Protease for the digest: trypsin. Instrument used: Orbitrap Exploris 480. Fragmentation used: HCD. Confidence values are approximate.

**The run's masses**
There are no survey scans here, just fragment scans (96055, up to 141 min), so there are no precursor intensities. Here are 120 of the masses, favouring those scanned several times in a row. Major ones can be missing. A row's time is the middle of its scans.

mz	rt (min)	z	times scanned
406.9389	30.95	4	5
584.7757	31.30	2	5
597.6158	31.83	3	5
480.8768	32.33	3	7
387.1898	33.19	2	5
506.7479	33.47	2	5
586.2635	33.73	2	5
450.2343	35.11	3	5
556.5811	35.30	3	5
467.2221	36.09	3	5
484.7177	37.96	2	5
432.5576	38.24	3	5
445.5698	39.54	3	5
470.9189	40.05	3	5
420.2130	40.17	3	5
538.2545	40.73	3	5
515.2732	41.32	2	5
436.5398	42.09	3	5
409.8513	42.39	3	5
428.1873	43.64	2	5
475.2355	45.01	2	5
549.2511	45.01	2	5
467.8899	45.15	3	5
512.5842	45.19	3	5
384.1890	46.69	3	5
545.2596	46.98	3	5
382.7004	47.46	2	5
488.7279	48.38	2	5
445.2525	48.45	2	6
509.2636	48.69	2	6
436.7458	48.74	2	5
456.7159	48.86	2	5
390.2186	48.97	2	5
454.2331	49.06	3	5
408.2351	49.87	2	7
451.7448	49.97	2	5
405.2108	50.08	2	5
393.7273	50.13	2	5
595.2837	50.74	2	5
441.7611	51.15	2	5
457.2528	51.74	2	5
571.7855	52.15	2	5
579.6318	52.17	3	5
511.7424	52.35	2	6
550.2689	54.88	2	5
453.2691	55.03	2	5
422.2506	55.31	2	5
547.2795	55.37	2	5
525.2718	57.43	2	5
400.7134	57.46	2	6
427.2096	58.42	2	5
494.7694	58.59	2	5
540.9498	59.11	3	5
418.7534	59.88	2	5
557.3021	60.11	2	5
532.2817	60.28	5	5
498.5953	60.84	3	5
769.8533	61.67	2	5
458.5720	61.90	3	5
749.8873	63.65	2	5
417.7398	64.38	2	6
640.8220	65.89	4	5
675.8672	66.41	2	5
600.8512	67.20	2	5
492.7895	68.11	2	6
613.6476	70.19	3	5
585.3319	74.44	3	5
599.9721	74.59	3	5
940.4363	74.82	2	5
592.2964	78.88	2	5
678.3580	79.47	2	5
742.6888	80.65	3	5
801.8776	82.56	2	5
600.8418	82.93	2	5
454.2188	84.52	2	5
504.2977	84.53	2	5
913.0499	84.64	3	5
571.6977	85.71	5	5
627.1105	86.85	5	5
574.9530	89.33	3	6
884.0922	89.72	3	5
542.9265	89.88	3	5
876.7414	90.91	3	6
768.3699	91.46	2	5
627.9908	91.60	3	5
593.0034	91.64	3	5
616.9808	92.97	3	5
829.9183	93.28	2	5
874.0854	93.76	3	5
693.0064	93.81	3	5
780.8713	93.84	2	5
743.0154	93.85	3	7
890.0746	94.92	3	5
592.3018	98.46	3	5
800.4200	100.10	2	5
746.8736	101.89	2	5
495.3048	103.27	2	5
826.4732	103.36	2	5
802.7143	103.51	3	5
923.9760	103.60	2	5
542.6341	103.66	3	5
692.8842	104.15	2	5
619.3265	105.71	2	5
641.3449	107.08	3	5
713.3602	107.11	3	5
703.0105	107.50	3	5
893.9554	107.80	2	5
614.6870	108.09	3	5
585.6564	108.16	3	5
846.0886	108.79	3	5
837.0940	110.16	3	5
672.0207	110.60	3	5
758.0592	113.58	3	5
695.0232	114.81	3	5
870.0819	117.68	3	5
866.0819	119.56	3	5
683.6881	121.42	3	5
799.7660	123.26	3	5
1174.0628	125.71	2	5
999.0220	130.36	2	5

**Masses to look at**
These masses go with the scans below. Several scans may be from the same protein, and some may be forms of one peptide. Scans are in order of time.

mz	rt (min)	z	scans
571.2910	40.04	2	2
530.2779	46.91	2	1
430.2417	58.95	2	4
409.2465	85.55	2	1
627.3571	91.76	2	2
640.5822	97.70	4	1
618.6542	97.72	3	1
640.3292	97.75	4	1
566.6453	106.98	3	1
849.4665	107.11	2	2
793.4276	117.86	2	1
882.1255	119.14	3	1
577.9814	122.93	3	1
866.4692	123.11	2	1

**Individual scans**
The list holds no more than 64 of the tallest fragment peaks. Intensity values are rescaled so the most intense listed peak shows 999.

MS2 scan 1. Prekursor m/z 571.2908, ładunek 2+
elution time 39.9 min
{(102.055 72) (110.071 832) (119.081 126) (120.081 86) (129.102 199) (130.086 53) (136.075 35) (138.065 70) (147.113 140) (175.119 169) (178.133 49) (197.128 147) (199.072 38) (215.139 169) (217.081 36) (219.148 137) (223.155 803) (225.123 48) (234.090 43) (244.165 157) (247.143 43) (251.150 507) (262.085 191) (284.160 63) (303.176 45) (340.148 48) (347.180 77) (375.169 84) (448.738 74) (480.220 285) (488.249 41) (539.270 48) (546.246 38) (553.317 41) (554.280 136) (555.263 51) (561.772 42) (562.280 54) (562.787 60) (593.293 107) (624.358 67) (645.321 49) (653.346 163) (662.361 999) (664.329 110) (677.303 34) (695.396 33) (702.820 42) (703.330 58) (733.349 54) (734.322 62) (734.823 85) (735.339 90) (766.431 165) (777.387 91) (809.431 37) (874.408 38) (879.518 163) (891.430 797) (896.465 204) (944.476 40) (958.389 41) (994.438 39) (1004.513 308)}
Candidates, best first:
1) HINDPYVQR (confidence 50%)
2) HLNDPYVQR (confidence 50%)
Mass alone cannot separate the I and L versions.
Assignments (top candidate):
imm H	110.071
imm Y	136.075
y1	175.119
a2	223.155
b2	251.150
y2	303.176
b3-H2O	347.180
b4	480.220
precursor-H2O++	562.280
precursor-H2O++ isotope	562.787
y5	662.361
y6	777.387
y7-NH3	874.408
y7	891.430
y8	1004.513
Likely also present: TC(+57.02)LLVNHQR [z=2] - b2 262.085, b3 375.169, b4 488.249, y4 554.280, y5 653.346, y6 766.431, y7 879.518

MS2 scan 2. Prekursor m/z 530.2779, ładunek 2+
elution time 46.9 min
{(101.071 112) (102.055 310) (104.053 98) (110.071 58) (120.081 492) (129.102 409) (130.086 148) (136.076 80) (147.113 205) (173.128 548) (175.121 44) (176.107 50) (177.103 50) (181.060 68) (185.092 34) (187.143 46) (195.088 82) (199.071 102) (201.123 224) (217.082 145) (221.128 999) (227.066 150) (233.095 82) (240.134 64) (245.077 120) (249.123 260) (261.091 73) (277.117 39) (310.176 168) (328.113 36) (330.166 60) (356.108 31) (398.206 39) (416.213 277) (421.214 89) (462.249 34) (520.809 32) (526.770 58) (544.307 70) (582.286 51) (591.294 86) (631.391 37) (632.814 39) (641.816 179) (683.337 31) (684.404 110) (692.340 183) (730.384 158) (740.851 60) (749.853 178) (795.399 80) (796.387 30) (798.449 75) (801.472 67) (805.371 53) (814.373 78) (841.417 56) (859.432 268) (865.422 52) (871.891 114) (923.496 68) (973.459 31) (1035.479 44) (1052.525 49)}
Candidates, best first:
1) SLEWKPGDK (confidence 99%)
Assignments:
imm E	102.055
y1-H2O	129.102
y1-NH3	130.086
y1	147.113
a2	173.128
b2	201.123
b3	330.166
y4-H2O	398.206
y4	416.213
y7-H2O++	421.214
y5	544.307
y6	730.384
y7-H2O	841.417
y7	859.432

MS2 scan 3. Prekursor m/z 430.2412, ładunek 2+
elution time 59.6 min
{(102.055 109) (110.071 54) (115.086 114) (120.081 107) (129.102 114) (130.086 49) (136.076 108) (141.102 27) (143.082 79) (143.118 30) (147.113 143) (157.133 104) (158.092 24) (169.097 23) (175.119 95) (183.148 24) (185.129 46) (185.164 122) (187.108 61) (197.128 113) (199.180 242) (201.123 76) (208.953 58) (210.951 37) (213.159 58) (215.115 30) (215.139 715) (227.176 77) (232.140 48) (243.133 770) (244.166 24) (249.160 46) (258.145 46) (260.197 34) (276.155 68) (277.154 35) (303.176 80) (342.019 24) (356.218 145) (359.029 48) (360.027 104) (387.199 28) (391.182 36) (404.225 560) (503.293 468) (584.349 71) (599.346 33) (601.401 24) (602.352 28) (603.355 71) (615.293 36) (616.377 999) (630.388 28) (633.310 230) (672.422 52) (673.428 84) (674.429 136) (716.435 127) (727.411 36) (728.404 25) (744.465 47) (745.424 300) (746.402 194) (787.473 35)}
Candidates, best first:
1) LLEIDEK (confidence 90%)
Assignments:
imm E	102.055
y1-H2O	129.102
y1-NH3	130.086
y1	147.113
a2	199.180
b2	227.176
y2-H2O	258.145
y2	276.155
b3	356.218
y3	391.182
y5-H2O	615.293
y5	633.310

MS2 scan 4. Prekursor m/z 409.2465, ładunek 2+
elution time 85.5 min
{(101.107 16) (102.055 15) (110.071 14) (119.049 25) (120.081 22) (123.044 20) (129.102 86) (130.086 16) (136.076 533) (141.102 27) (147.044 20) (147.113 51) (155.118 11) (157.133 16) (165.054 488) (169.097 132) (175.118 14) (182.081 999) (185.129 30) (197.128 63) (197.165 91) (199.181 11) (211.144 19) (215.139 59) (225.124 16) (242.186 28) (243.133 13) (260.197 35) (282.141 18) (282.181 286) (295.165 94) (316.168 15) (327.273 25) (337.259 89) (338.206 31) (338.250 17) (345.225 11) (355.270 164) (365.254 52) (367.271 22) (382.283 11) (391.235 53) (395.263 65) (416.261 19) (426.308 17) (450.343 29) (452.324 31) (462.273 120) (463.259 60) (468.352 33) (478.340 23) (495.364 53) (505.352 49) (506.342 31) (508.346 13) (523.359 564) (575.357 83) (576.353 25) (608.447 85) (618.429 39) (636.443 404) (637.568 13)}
Candidates, best first:
1) ELLAMLK (confidence 90%)
Assignments:
imm K	101.107
a1	102.055
y1-H2O	129.102
y1-NH3	130.086
y1	147.113
a2	215.139
b2-H2O	225.124
y2-H2O	242.186
b2	243.133
y2	260.197
b3-H2O	338.206
y3	391.235
y4	462.273
y5	575.357

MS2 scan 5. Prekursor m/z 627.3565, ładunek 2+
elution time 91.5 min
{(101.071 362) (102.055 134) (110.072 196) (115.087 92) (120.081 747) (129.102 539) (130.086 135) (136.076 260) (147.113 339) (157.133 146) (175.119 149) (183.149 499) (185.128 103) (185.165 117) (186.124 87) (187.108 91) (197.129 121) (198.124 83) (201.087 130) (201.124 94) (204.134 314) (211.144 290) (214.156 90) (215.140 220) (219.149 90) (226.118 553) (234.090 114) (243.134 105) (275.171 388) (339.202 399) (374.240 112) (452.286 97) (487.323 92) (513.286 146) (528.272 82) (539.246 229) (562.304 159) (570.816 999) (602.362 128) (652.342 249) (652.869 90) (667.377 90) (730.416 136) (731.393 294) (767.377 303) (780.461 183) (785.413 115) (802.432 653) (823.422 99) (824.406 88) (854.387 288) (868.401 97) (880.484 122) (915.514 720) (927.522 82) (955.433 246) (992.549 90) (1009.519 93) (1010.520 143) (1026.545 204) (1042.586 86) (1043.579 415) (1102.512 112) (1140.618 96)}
Candidates, best first:
1) LPQLAEDIVAGK (confidence 99%)
Assignments:
imm Q	101.071
imm E	102.055
y1-H2O	129.102
y1-NH3	130.086
y1	147.113
int(LA-CO)	157.133
a2	183.149
int(LA)	185.128
y2-H2O	186.124
y2-NH3	187.108
int(PQ-CO)	198.124
int(AE)	201.087
y2	204.134
b2	211.144
int(PQ)	226.118
y3	275.171
b3	339.202
y4	374.240
b4	452.286
y5	487.323
y10-H2O++	513.286
y11-NH3++	562.304
y11++	570.816
y7	731.393
y8	802.432
b8	880.484
y9	915.514
y10-NH3	1026.545
y10	1043.579
y11	1140.618
Likely also present: LPGKLEAAFTSDLGGYDK [z=3] - y5 539.246, b8 780.461, y8 854.387, y9 955.433, y10 1102.512

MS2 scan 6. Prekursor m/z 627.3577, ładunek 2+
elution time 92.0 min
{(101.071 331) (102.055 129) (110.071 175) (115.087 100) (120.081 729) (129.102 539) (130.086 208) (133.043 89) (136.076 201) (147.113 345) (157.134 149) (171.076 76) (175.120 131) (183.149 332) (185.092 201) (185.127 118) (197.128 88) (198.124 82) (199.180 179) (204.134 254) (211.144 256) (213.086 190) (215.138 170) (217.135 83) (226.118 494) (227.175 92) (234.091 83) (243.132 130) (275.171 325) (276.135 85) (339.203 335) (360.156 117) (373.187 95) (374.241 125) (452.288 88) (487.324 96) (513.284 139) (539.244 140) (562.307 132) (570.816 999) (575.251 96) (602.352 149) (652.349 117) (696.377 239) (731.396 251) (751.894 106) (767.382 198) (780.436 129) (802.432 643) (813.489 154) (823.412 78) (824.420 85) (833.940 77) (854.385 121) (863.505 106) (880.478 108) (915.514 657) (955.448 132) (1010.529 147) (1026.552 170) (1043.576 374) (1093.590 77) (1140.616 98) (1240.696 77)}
Same precursor as scan 5 and at about the same time. The peaks in common include that scan's y4, y5, y7, y8, y9, y10, y11 and y11++.
Candidates, best first:
1) LPQLAEDIVAGK (confidence 99%)
Assignments:
imm Q	101.071
imm E	102.055
y1-H2O	129.102
y1-NH3	130.086
y1	147.113
int(LA-CO)	157.134
a2	183.149
int(LA)	185.127
int(PQ-CO)	198.124
y2	204.134
b2	211.144
int(PQ)	226.118
y3	275.171
b3	339.203
y4	374.241
b4	452.288
y5	487.324
y10-H2O++	513.284
y11-NH3++	562.307
y11++	570.816
y6	602.352
y7	731.396
y8	802.432
b8	880.478
y9	915.514
y10-NH3	1026.552
y10	1043.576
y11	1140.616

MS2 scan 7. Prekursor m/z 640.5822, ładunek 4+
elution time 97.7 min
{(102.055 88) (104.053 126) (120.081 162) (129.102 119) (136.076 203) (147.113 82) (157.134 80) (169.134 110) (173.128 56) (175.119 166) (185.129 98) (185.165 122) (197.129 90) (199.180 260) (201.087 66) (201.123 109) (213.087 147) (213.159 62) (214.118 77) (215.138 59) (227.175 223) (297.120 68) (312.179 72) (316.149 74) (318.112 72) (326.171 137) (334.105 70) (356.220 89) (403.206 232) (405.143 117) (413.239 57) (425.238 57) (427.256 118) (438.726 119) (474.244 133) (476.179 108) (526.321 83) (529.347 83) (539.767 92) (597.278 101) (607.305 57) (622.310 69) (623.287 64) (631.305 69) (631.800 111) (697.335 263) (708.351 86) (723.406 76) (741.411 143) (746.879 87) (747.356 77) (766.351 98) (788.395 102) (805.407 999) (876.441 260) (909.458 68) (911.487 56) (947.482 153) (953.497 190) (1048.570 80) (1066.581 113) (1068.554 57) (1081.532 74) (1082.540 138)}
Candidates, best first:
1) LLEAVGGTPDLVISDMAAPTTGHHR via the M+1 peak (confidence 99%)
Assignments:
imm E	102.055
imm M	104.053
int(IS-CO)	173.128
y1	175.119
int(LV-CO)	185.165
a2	199.180
int(EA)	201.087
int(IS)	201.123
int(PD)	213.087
int(LV)	213.159
int(VGG)	214.118
b2	227.175
y2	312.179
int(ISD)	316.149
int(DMA)	318.112
int(PDL)	326.171
int(SDM)	334.105
b3	356.220
y7++	403.206
int(SDMA)	405.143
int(LEAV)	413.239
int(PDLV)	425.238
b4	427.256
y8++	438.726
y9++	474.244
b5	526.321
y10++	539.767
y11++	597.278
y5	607.305
y13++	697.335
y6	708.351
b8-H2O	723.406
b8	741.411
y14++	746.879
y7	805.407
y8	876.441
y17++	909.458
y9	947.482
b10	953.497
b11-H2O	1048.570
b11	1066.581

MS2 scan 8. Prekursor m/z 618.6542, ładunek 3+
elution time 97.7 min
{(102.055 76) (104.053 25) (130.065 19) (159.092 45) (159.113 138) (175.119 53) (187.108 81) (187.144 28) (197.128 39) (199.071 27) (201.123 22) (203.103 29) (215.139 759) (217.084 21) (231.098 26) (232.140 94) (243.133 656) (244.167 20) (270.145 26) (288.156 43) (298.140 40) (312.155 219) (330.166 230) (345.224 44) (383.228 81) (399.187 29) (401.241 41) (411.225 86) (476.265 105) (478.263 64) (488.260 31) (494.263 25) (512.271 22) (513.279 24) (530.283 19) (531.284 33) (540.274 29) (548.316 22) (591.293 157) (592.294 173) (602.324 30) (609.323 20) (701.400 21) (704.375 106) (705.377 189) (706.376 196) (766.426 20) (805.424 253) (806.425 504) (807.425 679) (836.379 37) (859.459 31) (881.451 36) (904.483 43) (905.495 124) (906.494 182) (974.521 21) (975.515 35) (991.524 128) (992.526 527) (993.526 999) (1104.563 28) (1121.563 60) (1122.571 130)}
Candidates, best first: unidentified

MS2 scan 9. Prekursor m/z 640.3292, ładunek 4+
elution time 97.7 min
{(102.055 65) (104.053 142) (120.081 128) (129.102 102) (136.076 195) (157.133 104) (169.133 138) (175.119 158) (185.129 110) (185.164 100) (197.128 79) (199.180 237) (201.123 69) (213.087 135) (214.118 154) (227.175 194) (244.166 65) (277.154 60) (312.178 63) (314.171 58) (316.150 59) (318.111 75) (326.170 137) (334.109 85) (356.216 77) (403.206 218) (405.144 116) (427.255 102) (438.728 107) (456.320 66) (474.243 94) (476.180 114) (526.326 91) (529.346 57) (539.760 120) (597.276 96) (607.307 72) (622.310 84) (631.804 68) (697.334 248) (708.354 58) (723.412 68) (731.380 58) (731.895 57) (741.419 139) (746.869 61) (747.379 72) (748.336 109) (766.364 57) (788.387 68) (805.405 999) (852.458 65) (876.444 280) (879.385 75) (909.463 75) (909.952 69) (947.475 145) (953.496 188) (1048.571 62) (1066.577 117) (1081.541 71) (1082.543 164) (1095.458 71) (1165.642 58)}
Candidates, best first:
1) LLEAVGGTPDLVISDMAAPTTGHHR (confidence 99%)
Assignments:
imm E	102.055
imm M	104.053
y1	175.119
a2	199.180
int(IS)	201.123
int(PD)	213.087
int(VGG)	214.118
b2	227.175
y2	312.178
int(LEA)	314.171
int(ISD)	316.150
int(DMA)	318.111
int(PDL)	326.170
int(SDM)	334.109
b3	356.216
y7++	403.206
int(SDMA)	405.144
b4	427.255
y8++	438.728
y9++	474.243
b5	526.326
y10++	539.760
y11++	597.276
y5	607.307
y13++	697.334
y6	708.354
b8	741.419
y14++	746.869
y7-NH3	788.387
y7	805.405
y8	876.444
y9	947.475
b10	953.496
b11-H2O	1048.571
b11	1066.577
b12	1165.642

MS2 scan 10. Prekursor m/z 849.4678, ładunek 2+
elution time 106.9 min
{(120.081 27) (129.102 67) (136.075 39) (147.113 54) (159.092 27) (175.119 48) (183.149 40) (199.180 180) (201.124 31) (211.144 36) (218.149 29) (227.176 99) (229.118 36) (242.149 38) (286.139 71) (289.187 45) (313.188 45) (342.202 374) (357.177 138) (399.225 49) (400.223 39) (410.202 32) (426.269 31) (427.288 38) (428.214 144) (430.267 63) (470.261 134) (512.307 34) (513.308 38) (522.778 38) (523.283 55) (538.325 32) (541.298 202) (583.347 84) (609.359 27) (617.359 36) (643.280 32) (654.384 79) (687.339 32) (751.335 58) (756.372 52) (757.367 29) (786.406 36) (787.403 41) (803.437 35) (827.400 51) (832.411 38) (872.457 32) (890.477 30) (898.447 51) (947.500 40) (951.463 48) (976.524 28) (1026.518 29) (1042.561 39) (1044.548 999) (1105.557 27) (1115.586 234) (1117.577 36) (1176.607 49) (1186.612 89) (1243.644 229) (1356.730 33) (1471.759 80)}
Candidates, best first:
1) IIDLGAAPGSWSQIAAK (confidence 99%)
Assignments:
y1-H2O	129.102
y1	147.113
imm W	159.092
a2	199.180
y2-NH3	201.124
y2	218.149
b2	227.176
int(ID)	229.118
int(QI)	242.149
int(DLG)	286.139
y3	289.187
int(QIA)	313.188
b3	342.202
int(DLGA)	357.177
int(IDLG)	399.225
int(SQIA)	400.223
b5	512.307
y5-NH3	513.308
y10++	522.778
b6	583.347
y6	617.359
int(PGSWSQ)	643.280
b7	654.384
y7	803.437
y8-H2O	872.457
y8	890.477
y9	947.500
y10	1044.548
y11	1115.586
y12	1186.612
y13	1243.644
y14	1356.730
y15	1471.759

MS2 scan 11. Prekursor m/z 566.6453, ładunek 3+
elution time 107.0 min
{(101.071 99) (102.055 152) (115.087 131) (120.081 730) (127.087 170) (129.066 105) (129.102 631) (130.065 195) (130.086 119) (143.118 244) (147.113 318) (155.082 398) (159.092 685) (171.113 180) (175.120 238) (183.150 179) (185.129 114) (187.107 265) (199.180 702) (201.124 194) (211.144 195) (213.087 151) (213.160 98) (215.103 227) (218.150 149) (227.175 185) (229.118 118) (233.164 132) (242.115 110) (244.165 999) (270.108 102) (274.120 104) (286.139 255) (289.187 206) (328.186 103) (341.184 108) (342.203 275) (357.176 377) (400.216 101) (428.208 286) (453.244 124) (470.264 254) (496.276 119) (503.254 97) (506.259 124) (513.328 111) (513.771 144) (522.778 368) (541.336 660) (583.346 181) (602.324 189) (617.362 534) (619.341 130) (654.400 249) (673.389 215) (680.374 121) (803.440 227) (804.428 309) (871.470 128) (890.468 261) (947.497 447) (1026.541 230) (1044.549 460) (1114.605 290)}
The same neutral mass as scan 10, in a different charge state and at about the same time. The peaks in common include scan 10's y2, y3, y6, y7, y8, y9, y10 and y10++.
Candidates, best first:
1) IIDLGAAPGSWSQIAAK (confidence 99%)
Assignments:
imm Q	101.071
y1-H2O	129.102
y1-NH3	130.086
y1	147.113
imm W	159.092
a2	199.180
y2-NH3	201.124
y2	218.150
b2	227.175
int(PGS)	242.115
int(DLG)	286.139
y3	289.187
b3	342.203
int(DLGA)	357.176
y10-H2O++	513.771
y10++	522.778
b6	583.346
y6	617.362
y7	803.440
y8	890.468
y9	947.497
y10-H2O	1026.541
y10	1044.549

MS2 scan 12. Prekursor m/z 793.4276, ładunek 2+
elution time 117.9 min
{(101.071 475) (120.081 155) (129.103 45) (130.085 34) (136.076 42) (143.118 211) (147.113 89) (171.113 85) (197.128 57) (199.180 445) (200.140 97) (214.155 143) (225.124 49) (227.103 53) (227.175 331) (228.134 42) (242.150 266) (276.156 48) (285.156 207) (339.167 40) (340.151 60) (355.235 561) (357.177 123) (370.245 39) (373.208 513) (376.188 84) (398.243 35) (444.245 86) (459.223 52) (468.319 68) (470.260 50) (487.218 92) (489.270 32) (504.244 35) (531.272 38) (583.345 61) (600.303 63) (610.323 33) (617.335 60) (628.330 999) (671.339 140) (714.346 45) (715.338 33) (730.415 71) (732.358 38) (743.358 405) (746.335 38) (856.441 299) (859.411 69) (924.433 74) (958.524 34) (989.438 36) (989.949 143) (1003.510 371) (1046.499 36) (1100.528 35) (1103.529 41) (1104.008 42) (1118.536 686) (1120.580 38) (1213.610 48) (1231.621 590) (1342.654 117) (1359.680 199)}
Candidates, best first:
1) ILQLDFLDPSAPEK (confidence 99%)
Assignments:
imm Q	101.071
imm F	120.081
y1-H2O	129.103
y1-NH3	130.085
y1	147.113
a2	199.180
int(LQ-CO)	214.155
int(PE)	227.103
b2	227.175
int(LQ)	242.150
y2	276.156
b3	355.235
int(QLD)	357.177
y3	373.208
int(LDF)	376.188
y4	444.245
b4	468.319
int(LQLD)	470.260
int(LDFL)	489.270
int(QLDF)	504.244
y5	531.272
b5	583.345
y6-H2O	610.323
y6	628.330
y12-H2O++	671.339
b6	730.415
y7	743.358
y8	856.441
b8	958.524
y9	1003.510
y10-H2O	1100.528
y10	1118.536
y11-H2O	1213.610
y11	1231.621
y12-NH3	1342.654
y12	1359.680

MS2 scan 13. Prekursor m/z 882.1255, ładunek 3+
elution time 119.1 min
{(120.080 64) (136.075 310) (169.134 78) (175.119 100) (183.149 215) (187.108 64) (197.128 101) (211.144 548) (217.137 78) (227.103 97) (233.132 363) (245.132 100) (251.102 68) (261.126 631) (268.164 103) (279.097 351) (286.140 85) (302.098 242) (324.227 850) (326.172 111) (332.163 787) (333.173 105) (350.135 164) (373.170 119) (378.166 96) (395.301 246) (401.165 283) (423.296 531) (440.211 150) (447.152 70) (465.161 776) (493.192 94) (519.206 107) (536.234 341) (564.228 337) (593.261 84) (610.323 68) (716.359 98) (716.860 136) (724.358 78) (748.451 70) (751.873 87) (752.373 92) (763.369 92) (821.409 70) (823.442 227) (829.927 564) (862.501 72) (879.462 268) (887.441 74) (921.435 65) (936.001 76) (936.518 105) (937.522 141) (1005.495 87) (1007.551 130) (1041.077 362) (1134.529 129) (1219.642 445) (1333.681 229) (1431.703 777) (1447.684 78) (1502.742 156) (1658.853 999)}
Candidates, best first: not identified
Part of the spectrum fits: M(+15.99)IAPSLEEIAVEMEGK [z=2] - b2 261.126, b3 332.163, y5 593.261, y7 763.369, y9 1005.495, y10 1134.529, y13 1431.703, y14 1502.742

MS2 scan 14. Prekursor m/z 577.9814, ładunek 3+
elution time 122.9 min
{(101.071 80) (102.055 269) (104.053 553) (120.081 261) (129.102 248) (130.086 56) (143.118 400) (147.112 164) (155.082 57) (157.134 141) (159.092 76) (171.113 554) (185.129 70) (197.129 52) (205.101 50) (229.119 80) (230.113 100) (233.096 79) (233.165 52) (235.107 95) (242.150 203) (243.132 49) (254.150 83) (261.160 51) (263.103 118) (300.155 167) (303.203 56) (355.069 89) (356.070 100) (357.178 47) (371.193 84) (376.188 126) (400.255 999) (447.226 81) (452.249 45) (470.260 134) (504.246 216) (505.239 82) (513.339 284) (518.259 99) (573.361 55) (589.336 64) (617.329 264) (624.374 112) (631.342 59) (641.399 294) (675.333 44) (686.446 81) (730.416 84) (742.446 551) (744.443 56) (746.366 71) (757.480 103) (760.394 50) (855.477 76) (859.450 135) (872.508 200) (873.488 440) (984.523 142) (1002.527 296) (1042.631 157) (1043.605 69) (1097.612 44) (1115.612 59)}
Candidates, best first:
1) VAAIDFLEMTQLPGVK (confidence 99%)
Assignments:
imm Q	101.071
imm E	102.055
imm M	104.053
imm F	120.081
y1-H2O	129.102
y1-NH3	130.086
a2	143.118
y1	147.112
int(PG)	155.082
int(AI-CO)	157.134
b2	171.113
int(AI)	185.129
int(MT-CO)	205.101
int(ID)	229.119
int(TQ)	230.113
int(MT)	233.096
int(FL-CO)	233.165
int(DF-CO)	235.107
b3	242.150
int(LE)	243.132
int(PGV)	254.150
int(FL)	261.160
int(DF)	263.103
int(AID)	300.155
y3	303.203
int(AAID)	371.193
int(IDF)	376.188
y4	400.255
int(AIDF)	447.226
b5-H2O	452.249
b5	470.260
y5	513.339
a6	589.336
b6	617.329
y6-NH3	624.374
y6	641.399
b7	730.416
y7	742.446
y8-H2O	855.477
b8	859.450
y8	873.488
y9-H2O	984.523
y9	1002.527
y10	1115.612
Likely also present: LGLDALVDVLK [z=2] - y5 573.361, y6 686.446, y7 757.480, y8 872.508

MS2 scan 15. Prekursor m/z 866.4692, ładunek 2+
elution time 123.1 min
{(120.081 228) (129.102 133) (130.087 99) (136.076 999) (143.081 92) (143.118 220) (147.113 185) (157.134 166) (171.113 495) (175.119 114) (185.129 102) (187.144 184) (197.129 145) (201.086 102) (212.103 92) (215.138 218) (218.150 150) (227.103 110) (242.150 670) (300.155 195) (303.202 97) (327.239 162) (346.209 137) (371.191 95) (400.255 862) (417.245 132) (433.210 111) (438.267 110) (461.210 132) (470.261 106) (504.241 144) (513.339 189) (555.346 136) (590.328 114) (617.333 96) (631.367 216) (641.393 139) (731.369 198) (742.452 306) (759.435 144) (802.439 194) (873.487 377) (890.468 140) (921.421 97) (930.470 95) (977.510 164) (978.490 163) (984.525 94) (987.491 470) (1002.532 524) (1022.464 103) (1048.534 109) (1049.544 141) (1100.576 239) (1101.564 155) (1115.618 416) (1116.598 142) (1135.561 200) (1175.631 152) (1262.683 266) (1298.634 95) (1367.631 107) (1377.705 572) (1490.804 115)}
Same neutral mass as scan 14, in a different charge state and at about the same time. The peaks in common include that scan's y3, y4, y5, y6, y7, y8, y9 and y10.
Candidates, best first:
1) VAAIDFLEMTQLPGVK (confidence 99%)
Assignments:
imm F	120.081
y1-H2O	129.102
y1-NH3	130.087
int(AA)	143.081
a2	143.118
y1	147.113
int(AI-CO)	157.134
b2	171.113
int(AI)	185.129
b3	242.150
int(AID)	300.155
y3	303.202
int(AAID)	371.191
y4	400.255
b5	470.261
y5	513.339
b6	617.333
y6	641.393
y7	742.452
y8	873.487
y9-H2O	984.525
y9	1002.532
y10	1115.618
y11	1262.683
y12	1377.705
y13	1490.804
Likely also present: GLITAVLSSDPEVNVIGQAGDALEAR [z=3] - y1 175.119, b6 555.346, y7 731.369, y9 930.470, y10 987.491, y11 1100.576

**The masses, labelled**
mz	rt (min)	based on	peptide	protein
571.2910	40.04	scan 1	HINDPYVQR (I or L uncertain)	rlmE
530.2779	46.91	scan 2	SLEWKPGDK	Alcohol dehydrogenase (Q1M4S6)
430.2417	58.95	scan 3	LLEIDEK	rlmE
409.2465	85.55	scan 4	ELLAMLK	rlmE
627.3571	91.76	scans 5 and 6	LPQLAEDIVAGK	Alcohol dehydrogenase (Q1M4S6)
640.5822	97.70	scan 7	LLEAVGGTPDLVISDMAAPTTGHHR via the M+1 peak	rlmE
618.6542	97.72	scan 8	unlabelled	-
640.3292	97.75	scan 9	LLEAVGGTPDLVISDMAAPTTGHHR	rlmE
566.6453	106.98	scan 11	IIDLGAAPGSWSQIAAK	rlmE
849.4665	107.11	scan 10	IIDLGAAPGSWSQIAAK	rlmE
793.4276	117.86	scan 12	ILQLDFLDPSAPEK	rlmE
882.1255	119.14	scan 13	unlabelled	-
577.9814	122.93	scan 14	VAAIDFLEMTQLPGVK	rlmE
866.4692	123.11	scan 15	VAAIDFLEMTQLPGVK	rlmE

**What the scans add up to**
- Scans 1, 3, 4, 7, 9, 10, 11, 12, 14 and 15: 7 peptides of Ribosomal RNA large subunit methyltransferase E (rlmE, Q1ML15, Rhizobium johnstonii). These scans cover residues 35-43, 57-63, 73-89, 100-154 and 193-199 of its 239 residues.
- Scans 2, 5 and 6: 2 peptides of Alcohol dehydrogenase (pRL120182, Q1M4S6, Rhizobium johnstonii). These scans cover residues 78-86 and 309-320 of its 331 residues.